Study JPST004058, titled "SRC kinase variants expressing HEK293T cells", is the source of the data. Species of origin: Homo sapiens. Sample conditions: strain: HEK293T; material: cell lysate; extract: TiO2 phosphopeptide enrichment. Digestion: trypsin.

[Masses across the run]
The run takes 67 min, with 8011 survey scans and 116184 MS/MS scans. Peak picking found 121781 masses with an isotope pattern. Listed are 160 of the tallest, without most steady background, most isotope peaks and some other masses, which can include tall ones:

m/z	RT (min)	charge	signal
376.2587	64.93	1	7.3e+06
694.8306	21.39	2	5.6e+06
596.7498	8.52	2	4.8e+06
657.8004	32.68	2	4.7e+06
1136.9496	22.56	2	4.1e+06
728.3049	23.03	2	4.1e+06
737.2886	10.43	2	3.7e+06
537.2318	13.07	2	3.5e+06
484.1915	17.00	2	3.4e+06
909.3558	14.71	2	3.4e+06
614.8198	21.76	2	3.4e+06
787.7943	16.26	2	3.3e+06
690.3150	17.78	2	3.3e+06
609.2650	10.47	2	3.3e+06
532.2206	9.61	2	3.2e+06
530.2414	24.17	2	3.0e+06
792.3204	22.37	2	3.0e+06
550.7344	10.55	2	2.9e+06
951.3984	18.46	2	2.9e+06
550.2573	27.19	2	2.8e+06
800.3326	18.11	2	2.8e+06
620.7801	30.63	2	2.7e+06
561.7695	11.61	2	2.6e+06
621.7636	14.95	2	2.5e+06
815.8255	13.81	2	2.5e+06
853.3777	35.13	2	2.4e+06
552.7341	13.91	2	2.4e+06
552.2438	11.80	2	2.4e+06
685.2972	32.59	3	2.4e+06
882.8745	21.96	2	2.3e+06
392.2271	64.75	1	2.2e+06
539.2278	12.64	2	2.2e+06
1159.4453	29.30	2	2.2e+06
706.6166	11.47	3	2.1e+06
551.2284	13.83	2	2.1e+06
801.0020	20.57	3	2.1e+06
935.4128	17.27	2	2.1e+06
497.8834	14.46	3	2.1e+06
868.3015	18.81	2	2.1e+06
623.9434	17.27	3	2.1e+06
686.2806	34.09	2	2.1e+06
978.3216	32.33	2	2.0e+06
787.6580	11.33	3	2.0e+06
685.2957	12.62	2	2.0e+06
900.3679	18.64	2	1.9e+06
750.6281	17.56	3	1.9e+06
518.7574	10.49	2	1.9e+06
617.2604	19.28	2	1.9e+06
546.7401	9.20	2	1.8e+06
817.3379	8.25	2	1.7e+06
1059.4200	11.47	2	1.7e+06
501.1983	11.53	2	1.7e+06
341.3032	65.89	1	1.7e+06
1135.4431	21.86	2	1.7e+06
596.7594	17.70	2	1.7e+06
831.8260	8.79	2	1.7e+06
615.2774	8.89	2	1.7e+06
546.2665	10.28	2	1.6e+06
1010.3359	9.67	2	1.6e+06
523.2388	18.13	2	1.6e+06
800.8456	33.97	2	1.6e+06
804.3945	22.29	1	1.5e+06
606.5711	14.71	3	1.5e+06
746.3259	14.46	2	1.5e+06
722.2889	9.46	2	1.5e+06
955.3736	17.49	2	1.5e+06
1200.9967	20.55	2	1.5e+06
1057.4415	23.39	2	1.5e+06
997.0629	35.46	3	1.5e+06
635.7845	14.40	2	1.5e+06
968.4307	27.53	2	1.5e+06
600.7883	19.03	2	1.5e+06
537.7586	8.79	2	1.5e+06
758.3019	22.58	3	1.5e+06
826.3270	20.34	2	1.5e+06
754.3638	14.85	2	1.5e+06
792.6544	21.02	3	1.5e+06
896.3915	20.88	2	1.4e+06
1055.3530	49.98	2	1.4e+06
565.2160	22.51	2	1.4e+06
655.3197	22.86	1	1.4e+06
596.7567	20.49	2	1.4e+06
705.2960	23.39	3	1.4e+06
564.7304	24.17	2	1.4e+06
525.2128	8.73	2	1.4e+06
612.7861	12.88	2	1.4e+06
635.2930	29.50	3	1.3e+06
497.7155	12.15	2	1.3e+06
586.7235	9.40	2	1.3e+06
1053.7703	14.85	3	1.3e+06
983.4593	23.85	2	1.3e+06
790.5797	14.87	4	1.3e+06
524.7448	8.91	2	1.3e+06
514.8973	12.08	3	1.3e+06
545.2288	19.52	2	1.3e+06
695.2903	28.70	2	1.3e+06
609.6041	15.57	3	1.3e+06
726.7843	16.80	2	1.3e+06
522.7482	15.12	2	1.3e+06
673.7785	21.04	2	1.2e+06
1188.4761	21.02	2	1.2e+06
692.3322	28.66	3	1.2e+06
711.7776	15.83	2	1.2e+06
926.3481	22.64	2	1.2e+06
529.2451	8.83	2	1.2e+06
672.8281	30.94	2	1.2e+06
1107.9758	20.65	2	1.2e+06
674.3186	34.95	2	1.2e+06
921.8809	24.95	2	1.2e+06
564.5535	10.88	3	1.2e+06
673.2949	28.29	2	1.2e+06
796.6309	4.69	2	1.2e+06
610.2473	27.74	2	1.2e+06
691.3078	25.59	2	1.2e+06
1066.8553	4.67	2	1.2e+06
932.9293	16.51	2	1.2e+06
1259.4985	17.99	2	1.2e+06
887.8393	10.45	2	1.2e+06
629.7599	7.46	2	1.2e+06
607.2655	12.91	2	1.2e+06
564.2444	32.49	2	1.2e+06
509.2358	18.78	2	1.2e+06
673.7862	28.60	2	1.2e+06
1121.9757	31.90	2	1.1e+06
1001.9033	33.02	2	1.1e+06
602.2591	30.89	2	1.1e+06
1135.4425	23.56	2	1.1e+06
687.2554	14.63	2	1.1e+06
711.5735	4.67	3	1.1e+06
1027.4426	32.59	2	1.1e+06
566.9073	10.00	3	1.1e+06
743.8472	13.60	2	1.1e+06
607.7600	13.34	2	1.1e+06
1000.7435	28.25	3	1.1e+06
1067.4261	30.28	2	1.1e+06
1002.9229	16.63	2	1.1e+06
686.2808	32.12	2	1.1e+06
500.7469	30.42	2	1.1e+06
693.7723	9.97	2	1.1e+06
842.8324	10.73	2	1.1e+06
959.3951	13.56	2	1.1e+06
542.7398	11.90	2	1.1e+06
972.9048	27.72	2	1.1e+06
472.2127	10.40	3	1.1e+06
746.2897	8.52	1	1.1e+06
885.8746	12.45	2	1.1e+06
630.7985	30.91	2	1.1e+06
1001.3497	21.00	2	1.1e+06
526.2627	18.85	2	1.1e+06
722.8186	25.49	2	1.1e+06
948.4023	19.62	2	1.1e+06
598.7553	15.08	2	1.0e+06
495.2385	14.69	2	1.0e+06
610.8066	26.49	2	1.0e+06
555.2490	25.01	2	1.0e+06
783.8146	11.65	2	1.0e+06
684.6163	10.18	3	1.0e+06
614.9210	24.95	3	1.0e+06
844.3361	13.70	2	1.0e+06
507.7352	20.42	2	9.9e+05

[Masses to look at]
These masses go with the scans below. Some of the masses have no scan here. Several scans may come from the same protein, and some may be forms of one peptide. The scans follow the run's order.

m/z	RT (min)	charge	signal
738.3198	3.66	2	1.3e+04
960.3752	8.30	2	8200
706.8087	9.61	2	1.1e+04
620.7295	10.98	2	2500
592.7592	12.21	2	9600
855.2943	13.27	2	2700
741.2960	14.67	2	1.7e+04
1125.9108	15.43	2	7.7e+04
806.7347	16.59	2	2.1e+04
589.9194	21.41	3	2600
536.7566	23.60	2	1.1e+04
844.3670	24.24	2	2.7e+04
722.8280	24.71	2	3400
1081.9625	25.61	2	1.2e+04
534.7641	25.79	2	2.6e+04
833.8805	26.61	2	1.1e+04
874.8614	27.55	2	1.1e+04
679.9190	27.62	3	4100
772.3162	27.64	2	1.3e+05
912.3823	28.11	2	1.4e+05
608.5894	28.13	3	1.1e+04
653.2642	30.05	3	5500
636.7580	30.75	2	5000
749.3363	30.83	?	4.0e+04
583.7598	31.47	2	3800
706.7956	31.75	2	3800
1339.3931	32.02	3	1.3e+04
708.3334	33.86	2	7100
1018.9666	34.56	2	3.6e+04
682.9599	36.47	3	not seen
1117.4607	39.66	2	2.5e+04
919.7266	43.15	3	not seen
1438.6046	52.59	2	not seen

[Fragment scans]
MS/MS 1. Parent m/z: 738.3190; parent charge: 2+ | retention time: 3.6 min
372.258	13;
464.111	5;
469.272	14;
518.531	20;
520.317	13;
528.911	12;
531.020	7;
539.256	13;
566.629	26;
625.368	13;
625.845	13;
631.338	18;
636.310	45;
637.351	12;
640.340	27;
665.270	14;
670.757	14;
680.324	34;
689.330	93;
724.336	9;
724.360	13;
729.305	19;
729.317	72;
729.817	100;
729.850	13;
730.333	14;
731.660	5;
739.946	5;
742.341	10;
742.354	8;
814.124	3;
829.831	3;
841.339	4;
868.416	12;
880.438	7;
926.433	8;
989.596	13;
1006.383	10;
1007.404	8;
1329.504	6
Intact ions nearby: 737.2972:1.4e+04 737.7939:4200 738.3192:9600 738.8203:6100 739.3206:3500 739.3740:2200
Candidates: {"ETGQTRS[Phospho]PS[Phospho]PKK": "55%", "ET[Phospho]GQTRSPS[Phospho]PKK": "25%", "ETGQT[Phospho]RSPS[Phospho]PKK": "10%"}
Annotation for the leading candidate:
  372.258 y3+
  539.256 y4+
  636.310 y5+
  665.270 b11++
  689.330 p-H3PO4++
  729.317 p-H2O++
  729.817 p-H2O++ M+1
  742.354 b7-H3PO4+
  1006.383 b9-H3PO4+
  1329.504 b11+

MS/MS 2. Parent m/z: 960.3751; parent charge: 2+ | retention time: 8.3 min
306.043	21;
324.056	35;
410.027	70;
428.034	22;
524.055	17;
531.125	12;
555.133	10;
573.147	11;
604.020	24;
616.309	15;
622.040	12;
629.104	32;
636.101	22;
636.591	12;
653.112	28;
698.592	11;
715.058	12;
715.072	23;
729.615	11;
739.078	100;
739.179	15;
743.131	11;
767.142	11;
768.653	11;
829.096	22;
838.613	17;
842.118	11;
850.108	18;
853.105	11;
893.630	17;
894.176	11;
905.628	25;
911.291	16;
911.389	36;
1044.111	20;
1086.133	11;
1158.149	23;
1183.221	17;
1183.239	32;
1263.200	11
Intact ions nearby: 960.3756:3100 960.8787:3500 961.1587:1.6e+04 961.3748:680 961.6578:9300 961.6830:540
Candidates: {"KRSEDES[Phospho]ETEDEEEK": "45%", "KRSEDESET[Phospho]EDEEEK": "10%"}
Annotation for the leading candidate:
  616.309 b5+
  911.389 p-H3PO4++

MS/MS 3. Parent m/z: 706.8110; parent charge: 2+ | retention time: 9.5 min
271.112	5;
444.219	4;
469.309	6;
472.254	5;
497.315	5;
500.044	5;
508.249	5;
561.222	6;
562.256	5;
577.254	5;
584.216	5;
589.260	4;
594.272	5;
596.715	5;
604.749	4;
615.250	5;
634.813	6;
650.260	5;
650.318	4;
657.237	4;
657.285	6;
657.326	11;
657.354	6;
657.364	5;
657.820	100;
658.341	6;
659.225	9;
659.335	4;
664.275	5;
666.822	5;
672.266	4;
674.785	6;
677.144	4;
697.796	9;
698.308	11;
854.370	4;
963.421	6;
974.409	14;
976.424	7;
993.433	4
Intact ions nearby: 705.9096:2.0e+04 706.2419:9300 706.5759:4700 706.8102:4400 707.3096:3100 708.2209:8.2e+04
Candidates: {"RASEDTTSGS[Phospho]PPK": "60%", "RASEDTTS[Phospho]GSPPK": "15%", "RASEDT[Phospho]TSGSPPK": "10%", "RASEDTT[Phospho]SGSPPK": "5%"}
Annotation for the leading candidate:
  444.219 b4+
  657.820 p-H3PO4++
  697.796 p-H2O++
  854.370 y8+
  974.409 b10-H3PO4+

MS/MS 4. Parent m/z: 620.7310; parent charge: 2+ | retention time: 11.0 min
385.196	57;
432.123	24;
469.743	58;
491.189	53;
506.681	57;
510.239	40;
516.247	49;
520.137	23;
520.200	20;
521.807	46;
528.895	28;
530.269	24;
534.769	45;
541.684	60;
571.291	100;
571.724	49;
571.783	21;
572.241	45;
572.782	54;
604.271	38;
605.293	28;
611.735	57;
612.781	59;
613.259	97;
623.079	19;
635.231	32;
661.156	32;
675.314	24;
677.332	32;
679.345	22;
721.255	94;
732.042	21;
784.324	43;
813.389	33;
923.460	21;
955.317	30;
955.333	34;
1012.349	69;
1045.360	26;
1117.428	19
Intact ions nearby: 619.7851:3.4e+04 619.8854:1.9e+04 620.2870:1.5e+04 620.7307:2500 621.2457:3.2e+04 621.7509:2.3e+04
Candidates: {"LDGSM[Oxidation]SY[Phospho]SER": "85%"}
Annotation:
  506.681 y8++
  520.200 b5+
  611.735 p-H2O++
  721.255 y5+
  955.317 y7+
  1012.349 y8+

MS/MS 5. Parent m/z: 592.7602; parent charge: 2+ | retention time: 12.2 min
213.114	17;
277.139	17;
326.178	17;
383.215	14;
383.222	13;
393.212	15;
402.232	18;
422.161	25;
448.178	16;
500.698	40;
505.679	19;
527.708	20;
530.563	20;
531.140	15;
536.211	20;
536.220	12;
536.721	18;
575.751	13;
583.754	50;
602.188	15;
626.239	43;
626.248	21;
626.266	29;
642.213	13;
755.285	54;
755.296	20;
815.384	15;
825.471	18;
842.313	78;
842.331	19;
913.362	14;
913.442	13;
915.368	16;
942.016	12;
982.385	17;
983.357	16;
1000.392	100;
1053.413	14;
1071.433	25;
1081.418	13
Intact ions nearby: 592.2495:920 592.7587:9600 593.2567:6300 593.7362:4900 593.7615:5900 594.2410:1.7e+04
Candidates: {"IASASEY[Phospho]AHR": "99%"}
Annotation:
  383.215 y3+
  448.178 y7-H2O++
  500.698 y8++
  527.708 y9-NH3++
  536.220 y9++
  583.754 p-H2O++
  626.248 y4+
  755.285 y5+
  842.313 y6+
  913.362 y7+
  982.385 y8-H2O+
  983.357 y8-NH3+
  1000.392 y8+
  1053.413 y9-H2O+
  1071.433 y9+

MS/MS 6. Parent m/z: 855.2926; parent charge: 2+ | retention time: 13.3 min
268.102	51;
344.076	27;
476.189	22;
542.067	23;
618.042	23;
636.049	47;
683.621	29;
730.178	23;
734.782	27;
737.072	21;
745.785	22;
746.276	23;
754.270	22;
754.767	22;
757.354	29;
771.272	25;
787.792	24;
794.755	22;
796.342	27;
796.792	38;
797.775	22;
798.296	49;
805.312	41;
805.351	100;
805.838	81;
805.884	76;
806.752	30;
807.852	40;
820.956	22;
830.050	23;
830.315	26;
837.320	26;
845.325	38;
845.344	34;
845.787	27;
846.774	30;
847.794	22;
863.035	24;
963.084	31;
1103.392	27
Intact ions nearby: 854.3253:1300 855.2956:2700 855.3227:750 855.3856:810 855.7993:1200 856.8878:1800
Candidates: {"SDASDMNSDTS[Phospho]PSC[Carbamidomethyl]R": "40%", "SDASDMNSDTSPS[Phospho]C[Carbamidomethyl]R": "10%", "SDASDMNSDT[Phospho]SPSC[Carbamidomethyl]R": "5%"}
Annotation for the leading candidate:
  754.270 y13++
  754.767 y13++ M+1
  846.774 p-NH3++
  1103.392 y9+

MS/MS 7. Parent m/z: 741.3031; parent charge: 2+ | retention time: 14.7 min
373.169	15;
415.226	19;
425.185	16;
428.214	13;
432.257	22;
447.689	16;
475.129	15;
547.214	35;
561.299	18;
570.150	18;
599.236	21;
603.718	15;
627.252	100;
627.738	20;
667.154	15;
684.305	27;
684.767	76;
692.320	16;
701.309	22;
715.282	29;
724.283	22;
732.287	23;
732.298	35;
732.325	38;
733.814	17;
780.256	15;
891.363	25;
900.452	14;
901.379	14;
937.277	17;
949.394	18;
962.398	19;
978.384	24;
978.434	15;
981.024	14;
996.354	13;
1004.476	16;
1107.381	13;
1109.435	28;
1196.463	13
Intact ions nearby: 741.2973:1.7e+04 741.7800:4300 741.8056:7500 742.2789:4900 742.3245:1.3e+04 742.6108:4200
Candidates: {"LDGSMSY[Phospho]SEREK": "95%"}
Annotation:
  373.169 b4+
  415.226 y3-NH3+
  432.257 y3+
  561.299 y4+
  603.718 b10++
  627.252 y10++
  684.767 y11++
  692.320 p-H3PO4++
  732.298 p-H2O++
  891.363 y6+
  978.384 y7+
  1109.435 y8+
  1196.463 y9+

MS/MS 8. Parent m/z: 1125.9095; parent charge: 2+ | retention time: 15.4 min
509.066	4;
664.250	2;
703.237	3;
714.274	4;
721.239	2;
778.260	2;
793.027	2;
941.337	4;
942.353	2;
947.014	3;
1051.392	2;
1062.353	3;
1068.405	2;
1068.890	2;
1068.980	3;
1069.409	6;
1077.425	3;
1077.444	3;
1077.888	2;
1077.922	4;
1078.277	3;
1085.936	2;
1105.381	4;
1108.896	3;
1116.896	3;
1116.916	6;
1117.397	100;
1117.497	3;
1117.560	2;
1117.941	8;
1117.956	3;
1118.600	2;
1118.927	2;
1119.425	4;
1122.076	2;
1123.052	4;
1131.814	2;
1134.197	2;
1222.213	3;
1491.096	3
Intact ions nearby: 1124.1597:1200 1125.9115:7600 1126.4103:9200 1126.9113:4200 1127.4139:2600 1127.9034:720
Candidates: {"QVTRDY[Phospho]DEEEQGY[Phospho]DSEK": "45%", "QVTRDY[Phospho]DEEEQGYDS[Phospho]EK": "10%", "QVT[Phospho]RDYDEEEQGY[Phospho]DSEK": "5%"}
Annotation for the leading candidate:
  664.250 b10-H2O++
  703.237 y5-H2O+
  721.239 y5+
  778.260 y6+
  941.337 b7-NH3+
  1069.409 b8-H2O+
  1116.896 p-H2O++
  1117.397 p-NH3++

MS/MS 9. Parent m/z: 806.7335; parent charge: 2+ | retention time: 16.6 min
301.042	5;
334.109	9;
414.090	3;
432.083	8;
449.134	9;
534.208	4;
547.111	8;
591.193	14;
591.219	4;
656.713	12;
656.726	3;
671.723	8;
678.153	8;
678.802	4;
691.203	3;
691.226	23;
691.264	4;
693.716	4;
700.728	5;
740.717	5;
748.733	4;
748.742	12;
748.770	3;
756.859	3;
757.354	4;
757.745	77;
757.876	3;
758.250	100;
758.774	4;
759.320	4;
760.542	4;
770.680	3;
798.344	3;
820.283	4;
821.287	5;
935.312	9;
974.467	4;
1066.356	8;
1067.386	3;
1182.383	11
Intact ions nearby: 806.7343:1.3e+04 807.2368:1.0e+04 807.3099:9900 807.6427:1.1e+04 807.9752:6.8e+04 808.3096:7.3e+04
Candidates: {"GDDHHEEDMDMS[Phospho]D": "99%"}
Annotation:
  301.042 y2+
  334.109 y3-H3PO4+
  432.083 y3+
  449.134 y4-H3PO4+
  547.111 y4+
  591.193 b10++
  656.713 b11++
  671.723 y11-H3PO4++
  678.153 y5+
  691.226 b12-H3PO4++
  757.745 p-H3PO4++
  758.250 p-H3PO4++ M+1
  820.283 b7+
  935.312 b8+
  1066.356 b9+

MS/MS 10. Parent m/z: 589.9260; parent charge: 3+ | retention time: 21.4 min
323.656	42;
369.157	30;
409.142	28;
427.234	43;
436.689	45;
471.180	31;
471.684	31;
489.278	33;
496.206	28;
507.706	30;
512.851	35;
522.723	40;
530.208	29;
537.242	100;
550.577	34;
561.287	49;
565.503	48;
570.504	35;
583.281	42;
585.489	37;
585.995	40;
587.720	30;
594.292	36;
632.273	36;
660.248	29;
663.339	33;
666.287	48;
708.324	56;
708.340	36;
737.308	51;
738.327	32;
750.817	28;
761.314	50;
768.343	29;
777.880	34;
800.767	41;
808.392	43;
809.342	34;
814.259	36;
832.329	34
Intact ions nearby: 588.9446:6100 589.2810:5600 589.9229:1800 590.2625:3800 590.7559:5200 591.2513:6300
Candidates: {"GHENVEAAQAEY[Phospho]IEK": "90%"}
Annotation:
  369.157 b7++
  507.706 y8-NH3++
  537.242 b5+
  632.273 y4+
  666.287 b6+
  737.308 b7+
  761.314 y5+

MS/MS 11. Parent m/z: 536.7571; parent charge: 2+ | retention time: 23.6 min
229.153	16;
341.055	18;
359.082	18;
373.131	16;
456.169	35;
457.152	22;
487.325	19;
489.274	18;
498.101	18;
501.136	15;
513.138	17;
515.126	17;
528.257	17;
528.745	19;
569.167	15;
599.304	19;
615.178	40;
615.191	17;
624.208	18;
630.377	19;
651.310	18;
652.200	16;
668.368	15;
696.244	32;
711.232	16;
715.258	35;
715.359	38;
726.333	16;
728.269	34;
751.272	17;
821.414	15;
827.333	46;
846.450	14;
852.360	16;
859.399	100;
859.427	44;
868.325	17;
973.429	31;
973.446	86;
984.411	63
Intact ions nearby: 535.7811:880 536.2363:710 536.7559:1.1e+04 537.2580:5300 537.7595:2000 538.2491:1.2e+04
Candidates: {"VNY[Phospho]EQIVK": "99%"}
Annotation:
  229.153 y2-NH3+
  457.152 b3+
  487.325 y4+
  501.136 internal-Y[Phospho]EQ
  569.167 b4-NH3+
  615.178 internal-NY[Phospho]EQ
  696.244 b5-H2O+
  827.333 b6+
  859.399 y6+
  973.446 y7+

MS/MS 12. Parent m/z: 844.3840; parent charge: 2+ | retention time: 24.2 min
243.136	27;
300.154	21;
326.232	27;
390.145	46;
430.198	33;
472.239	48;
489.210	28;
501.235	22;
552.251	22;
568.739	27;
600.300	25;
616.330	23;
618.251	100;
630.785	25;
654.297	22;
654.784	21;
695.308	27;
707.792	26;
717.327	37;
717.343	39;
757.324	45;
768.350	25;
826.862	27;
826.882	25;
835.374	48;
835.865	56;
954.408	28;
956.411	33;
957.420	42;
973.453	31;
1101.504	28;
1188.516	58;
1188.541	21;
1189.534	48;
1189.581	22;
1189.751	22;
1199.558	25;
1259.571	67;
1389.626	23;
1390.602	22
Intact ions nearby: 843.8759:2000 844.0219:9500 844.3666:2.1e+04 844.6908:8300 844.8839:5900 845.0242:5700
Candidates: {"GELEASQQQVEVY[Phospho]K": "99%"}
Annotation:
  243.136 internal-EL
  300.154 b3+
  390.145 y2+
  489.210 y3+
  618.251 y4+
  717.327 y5+
  835.374 p-H2O++
  835.865 p-NH3++
  954.408 b9-NH3+
  956.411 y7-NH3+
  973.453 y7+
  1101.504 y8+
  1188.541 y9+
  1199.558 b11+
  1259.571 y10+

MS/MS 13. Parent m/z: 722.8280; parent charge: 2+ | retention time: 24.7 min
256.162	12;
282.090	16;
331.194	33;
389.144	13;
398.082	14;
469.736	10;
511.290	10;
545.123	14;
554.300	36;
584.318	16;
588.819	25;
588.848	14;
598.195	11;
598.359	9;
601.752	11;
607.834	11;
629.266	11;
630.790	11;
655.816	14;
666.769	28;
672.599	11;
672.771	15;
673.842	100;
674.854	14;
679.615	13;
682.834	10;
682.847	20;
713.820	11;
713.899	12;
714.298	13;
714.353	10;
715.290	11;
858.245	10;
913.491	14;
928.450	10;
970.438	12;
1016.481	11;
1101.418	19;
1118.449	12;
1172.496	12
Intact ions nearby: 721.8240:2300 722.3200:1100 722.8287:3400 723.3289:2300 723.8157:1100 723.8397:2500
Candidates: {"ARVS[Phospho]GDDFSVPSK": "40%", "ARVSGDDFS[Phospho]VPSK": "20%"}
Annotation for the leading candidate:
  331.194 y3+
  673.842 p-H3PO4++
  713.820 p-H2O++
  1016.481 b10-H3PO4+
  1101.418 y10-NH3+
  1118.449 y10+

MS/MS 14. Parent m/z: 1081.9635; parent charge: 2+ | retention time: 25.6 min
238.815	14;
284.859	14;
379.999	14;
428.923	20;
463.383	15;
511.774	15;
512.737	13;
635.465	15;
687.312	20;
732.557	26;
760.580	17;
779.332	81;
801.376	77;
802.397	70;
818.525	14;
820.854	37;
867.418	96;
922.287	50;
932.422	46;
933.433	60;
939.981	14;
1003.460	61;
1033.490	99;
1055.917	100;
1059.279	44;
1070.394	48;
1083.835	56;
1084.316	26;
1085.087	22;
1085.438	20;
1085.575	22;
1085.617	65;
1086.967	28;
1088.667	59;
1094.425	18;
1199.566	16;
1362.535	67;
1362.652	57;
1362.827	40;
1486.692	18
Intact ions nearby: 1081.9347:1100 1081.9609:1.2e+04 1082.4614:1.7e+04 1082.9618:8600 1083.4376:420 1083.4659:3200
Candidates: {"SSNREY[Phospho]ETLAMPEGSQAGR": "20%", "SSNREYET[Phospho]LAMPEGSQAGR": "15%", "S[Phospho]SNREYETLAMPEGSQAGR": "15%", "SS[Phospho]NREYETLAMPEGSQAGR": "10%"}
Annotation for the leading candidate:
  687.312 y7-NH3+
  801.376 y8+
  932.422 y9+
  1003.460 y10+
  1199.566 y12-H2O+
  1362.535 b11+

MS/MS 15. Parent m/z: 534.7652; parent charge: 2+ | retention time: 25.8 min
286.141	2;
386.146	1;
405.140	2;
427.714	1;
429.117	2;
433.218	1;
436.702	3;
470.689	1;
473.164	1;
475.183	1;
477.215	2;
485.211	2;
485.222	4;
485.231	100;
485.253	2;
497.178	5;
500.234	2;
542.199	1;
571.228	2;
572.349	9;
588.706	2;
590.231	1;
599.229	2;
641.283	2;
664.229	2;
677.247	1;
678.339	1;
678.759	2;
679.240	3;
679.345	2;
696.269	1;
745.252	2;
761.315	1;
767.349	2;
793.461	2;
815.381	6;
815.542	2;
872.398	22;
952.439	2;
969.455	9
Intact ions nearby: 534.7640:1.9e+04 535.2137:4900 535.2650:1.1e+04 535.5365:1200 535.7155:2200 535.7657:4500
Candidates: {"VPGY[Phospho]GLQVR": "99%"}
Annotation:
  436.702 y7++
  485.231 y8++
  497.178 b4+
  542.199 internal-Y[Phospho]GLQ
  572.349 y5+
  696.269 internal-PGY[Phospho]GLQ
  815.381 y6+
  872.398 y7+
  969.455 y8+

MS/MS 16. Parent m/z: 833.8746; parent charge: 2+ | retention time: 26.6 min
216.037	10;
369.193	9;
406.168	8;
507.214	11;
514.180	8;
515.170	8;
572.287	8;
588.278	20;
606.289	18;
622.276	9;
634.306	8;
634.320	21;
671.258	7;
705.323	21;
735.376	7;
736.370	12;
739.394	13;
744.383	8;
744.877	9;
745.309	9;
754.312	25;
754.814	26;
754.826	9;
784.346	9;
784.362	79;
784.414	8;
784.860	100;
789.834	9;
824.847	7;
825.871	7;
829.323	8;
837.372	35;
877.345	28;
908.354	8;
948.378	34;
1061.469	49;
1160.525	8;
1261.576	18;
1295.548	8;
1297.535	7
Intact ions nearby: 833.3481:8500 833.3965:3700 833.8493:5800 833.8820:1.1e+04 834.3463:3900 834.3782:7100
Candidates: {"GYNATVLAY[Phospho]GQTGSGK": "90%"}
Annotation:
  406.168 b4+
  507.214 b5+
  588.278 b6-H2O+
  606.289 b6+
  634.320 y7+
  877.345 y8+
  948.378 y9+
  1061.469 y10+
  1160.525 y11+
  1261.576 y12+

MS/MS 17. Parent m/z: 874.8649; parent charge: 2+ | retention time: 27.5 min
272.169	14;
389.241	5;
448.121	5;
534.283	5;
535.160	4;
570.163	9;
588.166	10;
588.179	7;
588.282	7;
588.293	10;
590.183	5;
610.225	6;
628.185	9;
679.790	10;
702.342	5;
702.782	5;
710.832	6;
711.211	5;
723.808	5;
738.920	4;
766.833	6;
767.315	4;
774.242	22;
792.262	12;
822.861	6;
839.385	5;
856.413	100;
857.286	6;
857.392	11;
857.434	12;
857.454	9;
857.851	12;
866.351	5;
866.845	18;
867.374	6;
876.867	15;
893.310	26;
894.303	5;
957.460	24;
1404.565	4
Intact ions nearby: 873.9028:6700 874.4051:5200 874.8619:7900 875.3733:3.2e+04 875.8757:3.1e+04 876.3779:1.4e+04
Candidates: {"ESQY[Phospho]GFTPGNGQMPR": "99%"}
Annotation:
  272.169 y2+
  570.163 b4-H2O+
  588.166 b4+
  588.293 y5+
  702.342 y6+
  702.782 y12++
  766.833 y13++
  774.242 b6-H2O+
  792.262 b6+
  839.385 y8-NH3+
  856.413 y8+
  866.351 p-NH3++
  893.310 b7+
  957.460 y9+
  1404.565 y12+

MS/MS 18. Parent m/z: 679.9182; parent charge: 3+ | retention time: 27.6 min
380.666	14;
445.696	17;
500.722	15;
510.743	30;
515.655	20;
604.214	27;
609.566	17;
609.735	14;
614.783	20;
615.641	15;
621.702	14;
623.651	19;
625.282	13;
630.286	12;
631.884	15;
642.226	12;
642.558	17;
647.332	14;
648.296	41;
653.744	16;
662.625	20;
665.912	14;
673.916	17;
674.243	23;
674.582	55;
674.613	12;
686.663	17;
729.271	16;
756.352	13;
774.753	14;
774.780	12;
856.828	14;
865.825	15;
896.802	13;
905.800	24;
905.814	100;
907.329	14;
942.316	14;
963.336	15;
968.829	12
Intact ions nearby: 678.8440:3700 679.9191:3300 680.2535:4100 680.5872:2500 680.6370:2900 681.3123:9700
Candidates: {"LNFDY[Phospho]SYGY[Phospho]QEHGER": "20%", "LNFDYS[Phospho]YGY[Phospho]QEHGER": "15%", "LNFDYSY[Phospho]GY[Phospho]QEHGER": "10%", "LNFDY[Phospho]SY[Phospho]GYQEHGER": "10%"}
Annotation for the leading candidate:
  604.214 y13+++
  609.735 y9++
  642.226 y14+++
  642.558 y14+++ M+1
  673.916 p-H2O+++
  674.243 p-NH3+++
  674.582 p-NH3+++ M+1
  774.753 y11++
  896.802 y13-H2O++
  905.814 y13++

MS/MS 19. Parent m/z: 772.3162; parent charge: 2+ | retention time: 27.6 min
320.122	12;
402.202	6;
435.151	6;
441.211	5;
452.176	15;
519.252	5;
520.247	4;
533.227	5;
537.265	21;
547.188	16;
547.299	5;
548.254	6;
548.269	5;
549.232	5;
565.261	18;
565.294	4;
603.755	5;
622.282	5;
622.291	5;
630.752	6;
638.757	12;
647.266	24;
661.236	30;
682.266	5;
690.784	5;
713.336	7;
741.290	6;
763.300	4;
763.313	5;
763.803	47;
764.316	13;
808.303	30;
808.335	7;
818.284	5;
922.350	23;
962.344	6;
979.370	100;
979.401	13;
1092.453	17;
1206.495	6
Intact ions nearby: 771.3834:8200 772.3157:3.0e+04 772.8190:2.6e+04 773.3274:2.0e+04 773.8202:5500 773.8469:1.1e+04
Candidates: {"YSSNLGNFNY[Phospho]ER": "99%"}
Annotation:
  320.122 b3-H2O+
  402.202 internal-SSNL
  435.151 b4-NH3+
  452.176 b4+
  537.265 a5+
  547.188 y3+
  565.261 b5+
  603.755 y9++
  622.282 b6+
  638.757 y10-NH3++
  647.266 y10++
  661.236 y4+
  682.266 y11-NH3++
  690.784 y11++
  763.313 p-H2O++
  763.803 p-NH3++
  808.303 y5+
  922.350 y6+
  962.344 y7-NH3+
  979.370 y7+
  1092.453 y8+
  1206.495 y9+

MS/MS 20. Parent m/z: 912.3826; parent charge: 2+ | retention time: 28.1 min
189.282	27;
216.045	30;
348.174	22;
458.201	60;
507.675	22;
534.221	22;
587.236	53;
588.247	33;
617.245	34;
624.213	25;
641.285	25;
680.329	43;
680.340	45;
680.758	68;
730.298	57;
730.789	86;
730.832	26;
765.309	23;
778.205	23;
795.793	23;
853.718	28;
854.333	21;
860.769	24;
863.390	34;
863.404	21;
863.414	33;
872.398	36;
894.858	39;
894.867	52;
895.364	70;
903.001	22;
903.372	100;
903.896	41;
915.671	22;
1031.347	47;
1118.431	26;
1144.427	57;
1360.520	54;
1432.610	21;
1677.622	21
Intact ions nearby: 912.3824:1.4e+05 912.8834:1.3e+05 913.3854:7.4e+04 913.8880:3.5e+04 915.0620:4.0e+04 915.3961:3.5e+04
Candidates: {"GREDESY[Phospho]NISEVMSK": "99%"}
Annotation:
  458.201 b4+
  587.236 b5+
  680.329 y6+
  680.758 b11++
  730.298 b12++
  863.390 p-H3PO4++
  903.372 p-H2O++
  1031.347 b8+
  1144.427 b9+
  1360.520 b11+
  1677.622 b14+

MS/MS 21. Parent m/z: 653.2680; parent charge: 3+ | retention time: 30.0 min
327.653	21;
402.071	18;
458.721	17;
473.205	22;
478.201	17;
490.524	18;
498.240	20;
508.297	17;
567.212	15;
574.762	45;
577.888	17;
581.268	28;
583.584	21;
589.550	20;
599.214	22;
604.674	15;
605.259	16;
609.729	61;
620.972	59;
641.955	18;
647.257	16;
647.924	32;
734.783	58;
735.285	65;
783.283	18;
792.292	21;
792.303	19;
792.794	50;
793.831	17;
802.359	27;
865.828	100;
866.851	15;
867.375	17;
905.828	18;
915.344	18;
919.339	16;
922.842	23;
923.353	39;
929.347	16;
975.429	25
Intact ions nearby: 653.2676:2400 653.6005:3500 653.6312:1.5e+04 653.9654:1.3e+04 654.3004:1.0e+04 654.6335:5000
Candidates: {"LNFDYSY[Phospho]GYQEHGER": "85%", "LNFDY[Phospho]SYGYQEHGER": "5%", "LNFDYSYGY[Phospho]QEHGER": "5%"}
Annotation for the leading candidate:
  473.205 b4-NH3+
  498.240 y4+
  609.729 y9++
  647.257 p-H2O+++
  734.783 y11++
  735.285 y11++ M+1
  783.283 y12-H2O++
  792.292 y12++
  865.828 y13++
  922.842 y14++
  975.429 y8+

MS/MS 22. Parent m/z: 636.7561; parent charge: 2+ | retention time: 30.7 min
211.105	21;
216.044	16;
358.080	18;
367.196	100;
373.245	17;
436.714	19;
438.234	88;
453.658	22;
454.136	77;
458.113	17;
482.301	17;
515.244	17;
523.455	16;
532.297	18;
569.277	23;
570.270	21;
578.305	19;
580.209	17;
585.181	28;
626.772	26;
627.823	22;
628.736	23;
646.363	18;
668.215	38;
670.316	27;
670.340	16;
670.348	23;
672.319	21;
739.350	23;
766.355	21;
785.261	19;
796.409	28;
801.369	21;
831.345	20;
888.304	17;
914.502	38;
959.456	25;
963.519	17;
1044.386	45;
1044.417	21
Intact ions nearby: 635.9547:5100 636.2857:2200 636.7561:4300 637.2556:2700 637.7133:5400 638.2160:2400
Candidates: {"EVY[Phospho]MTMAYGK": "99%"}
Annotation:
  211.105 b2-H2O+
  367.196 y3+
  438.234 y4+
  454.136 b3-H2O+
  569.277 y5+
  585.181 b4-H2O+
  670.316 y6+
  801.369 y7+
  888.304 b7-H2O+
  1044.386 y8+

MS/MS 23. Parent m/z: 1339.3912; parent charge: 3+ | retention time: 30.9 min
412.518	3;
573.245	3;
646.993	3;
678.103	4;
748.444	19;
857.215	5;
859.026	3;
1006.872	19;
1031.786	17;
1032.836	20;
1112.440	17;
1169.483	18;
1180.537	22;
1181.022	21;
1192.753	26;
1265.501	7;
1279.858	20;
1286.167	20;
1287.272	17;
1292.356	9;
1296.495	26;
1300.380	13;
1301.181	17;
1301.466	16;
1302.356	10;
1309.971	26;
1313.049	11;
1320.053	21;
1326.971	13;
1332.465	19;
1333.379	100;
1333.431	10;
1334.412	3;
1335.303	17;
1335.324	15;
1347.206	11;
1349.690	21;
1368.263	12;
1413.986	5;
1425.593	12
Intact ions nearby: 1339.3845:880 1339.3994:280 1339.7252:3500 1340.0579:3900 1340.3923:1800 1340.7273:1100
Candidates: no peptide assigned

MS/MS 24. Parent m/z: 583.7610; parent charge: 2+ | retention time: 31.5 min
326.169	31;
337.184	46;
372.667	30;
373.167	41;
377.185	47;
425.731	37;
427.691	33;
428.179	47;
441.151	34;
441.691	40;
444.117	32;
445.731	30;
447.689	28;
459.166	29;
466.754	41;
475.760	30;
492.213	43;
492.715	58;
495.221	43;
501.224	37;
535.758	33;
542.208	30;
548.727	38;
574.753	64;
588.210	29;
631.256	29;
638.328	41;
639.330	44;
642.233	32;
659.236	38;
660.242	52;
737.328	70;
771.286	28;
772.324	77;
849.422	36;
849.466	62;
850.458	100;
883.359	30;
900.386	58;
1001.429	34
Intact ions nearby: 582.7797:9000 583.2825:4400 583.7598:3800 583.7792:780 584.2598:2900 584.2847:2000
Candidates: {"SKY[Phospho]EALQTF": "98%"}
Annotation:
  377.185 y3-H2O+
  441.151 b3-H2O+
  441.691 b7-H2O++
  444.117 internal-Y[Phospho]EA
  459.166 b3+
  492.213 b8-H2O++
  492.715 b8-NH3++
  501.224 b8++
  574.753 p-H2O++
  588.210 b4+
  659.236 b5+
  772.324 b6+
  883.359 b7-NH3+
  900.386 b7+
  1001.429 b8+

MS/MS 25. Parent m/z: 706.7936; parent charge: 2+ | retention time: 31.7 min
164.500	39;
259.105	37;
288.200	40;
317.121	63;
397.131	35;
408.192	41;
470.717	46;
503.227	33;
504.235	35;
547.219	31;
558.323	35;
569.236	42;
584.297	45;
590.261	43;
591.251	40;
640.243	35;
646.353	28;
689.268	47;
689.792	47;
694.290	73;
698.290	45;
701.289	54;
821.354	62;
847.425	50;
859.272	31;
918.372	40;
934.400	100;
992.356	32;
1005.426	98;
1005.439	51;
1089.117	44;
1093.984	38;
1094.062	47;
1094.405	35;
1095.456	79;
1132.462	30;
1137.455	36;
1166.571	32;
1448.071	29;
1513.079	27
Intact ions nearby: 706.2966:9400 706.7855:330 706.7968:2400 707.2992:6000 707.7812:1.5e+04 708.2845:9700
Candidates: {"EFMANTESY[Phospho]LK": "99%"}
Annotation:
  259.105 b2-H2O+
  503.227 y3+
  590.261 y4+
  694.290 b6+
  698.290 p-NH3++
  701.289 y5-H2O+
  934.400 y7+
  1005.426 y8+

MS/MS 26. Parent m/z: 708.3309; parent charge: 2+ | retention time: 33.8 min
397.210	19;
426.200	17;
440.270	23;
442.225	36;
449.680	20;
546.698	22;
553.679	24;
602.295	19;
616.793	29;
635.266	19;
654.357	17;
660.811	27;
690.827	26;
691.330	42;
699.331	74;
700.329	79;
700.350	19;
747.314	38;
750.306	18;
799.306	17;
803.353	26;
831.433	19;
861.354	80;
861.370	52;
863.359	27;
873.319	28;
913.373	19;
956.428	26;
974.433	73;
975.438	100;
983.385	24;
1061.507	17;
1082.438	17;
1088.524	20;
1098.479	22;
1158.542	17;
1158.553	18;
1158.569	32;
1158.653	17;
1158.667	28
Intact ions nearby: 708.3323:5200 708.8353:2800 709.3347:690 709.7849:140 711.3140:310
Candidates: {"QEAILNY[Phospho]ESLR": "90%"}
Annotation:
  442.225 b4+
  699.331 p-H2O++
  747.314 y5+
  861.354 y6+
  956.428 y7-H2O+
  974.433 y7+
  1158.553 y9+

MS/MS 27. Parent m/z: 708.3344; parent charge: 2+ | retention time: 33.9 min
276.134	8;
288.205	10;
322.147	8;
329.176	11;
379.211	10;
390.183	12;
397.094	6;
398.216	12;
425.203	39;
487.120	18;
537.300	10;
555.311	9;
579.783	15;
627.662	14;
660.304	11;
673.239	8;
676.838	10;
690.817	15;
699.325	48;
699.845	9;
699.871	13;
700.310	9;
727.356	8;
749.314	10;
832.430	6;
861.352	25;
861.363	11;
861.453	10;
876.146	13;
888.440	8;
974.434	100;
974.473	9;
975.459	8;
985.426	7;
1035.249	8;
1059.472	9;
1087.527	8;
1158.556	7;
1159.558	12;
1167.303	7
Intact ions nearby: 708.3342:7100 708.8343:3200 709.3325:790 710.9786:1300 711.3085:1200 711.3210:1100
The same precursor as scan 26 and at about the same time. Recurring here: that scan's y6+, y7+ and y9+.
Candidates: {"QEAILNY[Phospho]ESLR": "95%"}
Annotation:
  288.205 y2+
  425.203 b4-NH3+
  487.120 internal-NY[Phospho]E
  537.300 b5-H2O+
  555.311 b5+
  579.783 y9++
  699.325 p-H2O++
  861.352 y6+
  974.434 y7+
  1087.527 y8+
  1158.556 y9+

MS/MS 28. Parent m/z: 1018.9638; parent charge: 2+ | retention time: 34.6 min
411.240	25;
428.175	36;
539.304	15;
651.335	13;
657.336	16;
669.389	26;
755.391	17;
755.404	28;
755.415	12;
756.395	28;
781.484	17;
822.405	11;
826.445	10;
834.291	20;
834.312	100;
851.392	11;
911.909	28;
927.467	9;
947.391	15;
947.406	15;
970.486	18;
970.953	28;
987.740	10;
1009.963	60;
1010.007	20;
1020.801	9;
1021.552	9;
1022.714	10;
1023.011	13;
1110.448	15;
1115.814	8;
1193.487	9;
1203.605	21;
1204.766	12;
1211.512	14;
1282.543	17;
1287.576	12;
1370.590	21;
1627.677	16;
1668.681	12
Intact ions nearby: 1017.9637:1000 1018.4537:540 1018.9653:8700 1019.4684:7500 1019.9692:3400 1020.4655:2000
Candidates: {"PVLTQESATYIAEEY[Phospho]SR": "80%"}
Annotation:
  651.335 b6-NH3+
  755.391 b7+
  826.445 b8+
  834.312 y6+
  911.909 y15-H2O++
  927.467 b9+
  947.391 y7+
  1009.963 p-H2O++
  1110.448 y8+
  1193.487 y9-H2O+
  1203.605 b11+
  1211.512 y9+
  1282.543 y10+

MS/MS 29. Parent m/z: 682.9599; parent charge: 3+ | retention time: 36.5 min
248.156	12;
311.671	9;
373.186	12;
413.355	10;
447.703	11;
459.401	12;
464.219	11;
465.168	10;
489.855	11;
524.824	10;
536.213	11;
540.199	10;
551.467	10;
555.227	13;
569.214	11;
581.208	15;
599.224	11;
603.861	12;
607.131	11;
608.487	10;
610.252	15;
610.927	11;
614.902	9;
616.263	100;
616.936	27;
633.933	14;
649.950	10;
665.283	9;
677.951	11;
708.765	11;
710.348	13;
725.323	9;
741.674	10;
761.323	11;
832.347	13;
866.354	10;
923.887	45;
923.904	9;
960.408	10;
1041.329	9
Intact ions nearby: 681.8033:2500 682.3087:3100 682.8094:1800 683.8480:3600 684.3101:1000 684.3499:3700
Candidates: {"EAPSGTHAVEDY[Phospho]WFETK": "80%"}
Annotation:
  248.156 y2+
  599.224 y8++
  616.263 y15+++
  710.348 y5+
  866.354 y14-H2O++
  923.887 y15++

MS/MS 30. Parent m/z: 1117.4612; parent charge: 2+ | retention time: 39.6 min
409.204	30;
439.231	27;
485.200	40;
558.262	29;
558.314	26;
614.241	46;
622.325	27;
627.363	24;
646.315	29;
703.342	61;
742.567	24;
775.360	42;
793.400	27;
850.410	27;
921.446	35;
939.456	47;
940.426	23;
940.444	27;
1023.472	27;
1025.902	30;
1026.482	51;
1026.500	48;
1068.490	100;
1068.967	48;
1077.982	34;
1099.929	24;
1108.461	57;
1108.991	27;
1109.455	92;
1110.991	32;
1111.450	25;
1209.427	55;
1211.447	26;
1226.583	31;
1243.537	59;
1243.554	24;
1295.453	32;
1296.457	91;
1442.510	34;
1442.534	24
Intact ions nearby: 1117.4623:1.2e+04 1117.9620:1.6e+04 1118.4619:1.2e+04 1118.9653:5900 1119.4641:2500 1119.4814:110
Candidates: {"ALASNTSFFSGC[Carbamidomethyl]S[Phospho]PIEEEAH": "90%"}
Annotation:
  439.231 b5-H2O+
  485.200 y4+
  614.241 y5+
  775.360 b8-NH3+
  921.446 b9-H2O+
  939.456 b9+
  1026.482 b10+
  1068.490 p-H3PO4++
  1108.461 p-H2O++
  1243.537 b12+
  1295.453 y11+
  1442.534 y12+

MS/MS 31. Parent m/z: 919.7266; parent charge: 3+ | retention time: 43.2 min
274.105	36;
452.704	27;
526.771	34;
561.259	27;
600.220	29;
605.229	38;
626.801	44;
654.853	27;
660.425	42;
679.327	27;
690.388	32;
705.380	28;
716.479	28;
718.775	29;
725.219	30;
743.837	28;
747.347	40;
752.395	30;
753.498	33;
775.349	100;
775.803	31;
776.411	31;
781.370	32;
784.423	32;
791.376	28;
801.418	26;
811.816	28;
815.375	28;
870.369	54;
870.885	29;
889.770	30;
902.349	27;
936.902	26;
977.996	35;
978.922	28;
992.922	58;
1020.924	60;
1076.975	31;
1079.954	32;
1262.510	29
Candidates: {"EAQRDYLDFLDDEEDQGIY[Phospho]QSK": "55%"}
Annotation:
  561.259 b9-NH3++
  605.229 y4+
  775.349 y6+
  870.369 b14++
  1076.975 b18++
  1262.510 b20++

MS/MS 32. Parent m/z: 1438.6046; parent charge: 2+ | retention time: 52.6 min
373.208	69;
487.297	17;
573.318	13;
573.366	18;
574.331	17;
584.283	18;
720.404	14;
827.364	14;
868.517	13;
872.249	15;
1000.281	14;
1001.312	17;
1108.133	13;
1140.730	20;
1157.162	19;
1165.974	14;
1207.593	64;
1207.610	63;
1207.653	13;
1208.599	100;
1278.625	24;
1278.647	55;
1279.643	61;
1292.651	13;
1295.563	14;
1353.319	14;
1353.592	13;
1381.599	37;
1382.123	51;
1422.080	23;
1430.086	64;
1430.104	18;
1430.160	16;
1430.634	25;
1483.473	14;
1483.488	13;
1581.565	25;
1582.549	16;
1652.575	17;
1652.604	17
Candidates: {"QITQEEDDS[Phospho]DEEVAPENFFSLPEK": "40%", "QIT[Phospho]QEEDDSDEEVAPENFFSLPEK": "20%"}
Annotation for the leading candidate:
  373.208 y3+
  573.318 y5+
  720.404 y6+
  1207.593 y10+
  1278.647 y11+
  1279.643 y11+ M+1
  1430.086 p-NH3++
  1581.565 b13-NH3+
  1652.575 b14-NH3+

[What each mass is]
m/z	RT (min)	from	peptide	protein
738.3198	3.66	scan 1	ETGQTRS[Phospho]PS[Phospho]PKK (site uncertain)	CWC25
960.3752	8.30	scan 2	KRSEDES[Phospho]ETEDEEEK (only a guess)	MCM3, if the peptide is right
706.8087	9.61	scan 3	RASEDTTSGS[Phospho]PPK (site uncertain)	API5
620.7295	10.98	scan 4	LDGSM[Oxidation]SY[Phospho]SER	HELLS
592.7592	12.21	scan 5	IASASEY[Phospho]AHR	PLIN3
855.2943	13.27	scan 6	SDASDMNSDTS[Phospho]PSC[Carbamidomethyl]R (only a guess)	PROSER2, if the peptide is right
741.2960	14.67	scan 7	LDGSMSY[Phospho]SEREK	HELLS
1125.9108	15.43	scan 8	QVTRDY[Phospho]DEEEQGY[Phospho]DSEK (only a guess)	SRSF11, if the peptide is right
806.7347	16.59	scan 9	GDDHHEEDMDMS[Phospho]D	SRSF11
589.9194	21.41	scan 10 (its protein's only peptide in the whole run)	GHENVEAAQAEY[Phospho]IEK	PCCB (rests on one peptide)
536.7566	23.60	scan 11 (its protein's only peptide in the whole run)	VNY[Phospho]EQIVK	MLX (rests on one peptide)
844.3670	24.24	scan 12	GELEASQQQVEVY[Phospho]K	GCC2
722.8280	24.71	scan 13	ARVS[Phospho]GDDFSVPSK (only a guess)	TTF1, if the peptide is right
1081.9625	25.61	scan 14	SSNREY[Phospho]ETLAMPEGSQAGR (only a guess)	TTF1, if the peptide is right
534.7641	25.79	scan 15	VPGY[Phospho]GLQVR	CWC25
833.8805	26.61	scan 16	GYNATVLAY[Phospho]GQTGSGK	KIF4A (or a close relative)
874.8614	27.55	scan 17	ESQY[Phospho]GFTPGNGQMPR	ALG13
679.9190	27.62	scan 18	LNFDY[Phospho]SYGY[Phospho]QEHGER (only a guess)	LARP1B, if the peptide is right
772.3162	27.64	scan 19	YSSNLGNFNY[Phospho]ER	a variant or close relative of API5
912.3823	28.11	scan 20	GREDESY[Phospho]NISEVMSK	HELLS
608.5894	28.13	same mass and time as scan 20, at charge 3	GREDESY[Phospho]NISEVMSK	HELLS
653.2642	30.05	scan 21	LNFDYSY[Phospho]GYQEHGER (site uncertain)	LARP1B
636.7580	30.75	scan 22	EVY[Phospho]MTMAYGK	ALG13
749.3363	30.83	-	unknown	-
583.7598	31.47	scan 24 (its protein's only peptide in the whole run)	SKY[Phospho]EALQTF	MAFG (or a close relative) (rests on one peptide)
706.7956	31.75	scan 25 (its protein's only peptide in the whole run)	EFMANTESY[Phospho]LK	GINS4 (rests on one peptide)
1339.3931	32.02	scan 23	unknown	-
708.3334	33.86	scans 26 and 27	QEAILNY[Phospho]ESLR	GCC2
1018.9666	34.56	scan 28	PVLTQESATYIAEEY[Phospho]SR (uncertain)	MCM3, if the peptide is right
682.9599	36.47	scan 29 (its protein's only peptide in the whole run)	EAPSGTHAVEDY[Phospho]WFETK (uncertain)	ZNF485, if the peptide is right (rests on one peptide)
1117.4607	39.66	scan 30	ALASNTSFFSGC[Carbamidomethyl]S[Phospho]PIEEEAH	KIF4A (or a close relative)
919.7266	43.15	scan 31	EAQRDYLDFLDDEEDQGIY[Phospho]QSK (uncertain)	MCM3, if the peptide is right
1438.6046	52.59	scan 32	QITQEEDDS[Phospho]DEEVAPENFFSLPEK (only a guess)	PRCC, if the peptide is right

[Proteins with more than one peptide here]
- Scans 1 and 15: 2 peptides of Pre-mRNA-splicing factor CWC25 homolog (CWC25, Q9NXE8). These scans cover residues 224-232 and 310-321 of its 425 residues.
- Scans 3 and 19: 2 peptides of Apoptosis inhibitor 5 (API5, Q9BZZ5) or of its close relatives.
- Scans 4, 7 and 20: 3 peptides of Lymphoid-specific helicase (HELLS, Q9NRZ9). These scans cover residues 130-144 and 645-656 of its 838 residues.
- Scans 12, 26 and 27: 2 peptides of GRIP and coiled-coil domain-containing protein 2 (GCC2, Q8IWJ2). These scans cover residues 474-484 and 1251-1264 of its 1684 residues.
- Scans 16 and 30: 2 peptides of Chromosome-associated kinesin KIF4A (KIF4A, O95239). These scans cover residues 79-94 and 1213-1232 of its 1232 residues. Each could also come from a close relative.
- Scans 17 and 22: 2 peptides of UDP-N-acetylglucosamine transferase subunit ALG13 (ALG13, Q9NP73). These scans cover residues 597-606 and 712-726 of its 1137 residues.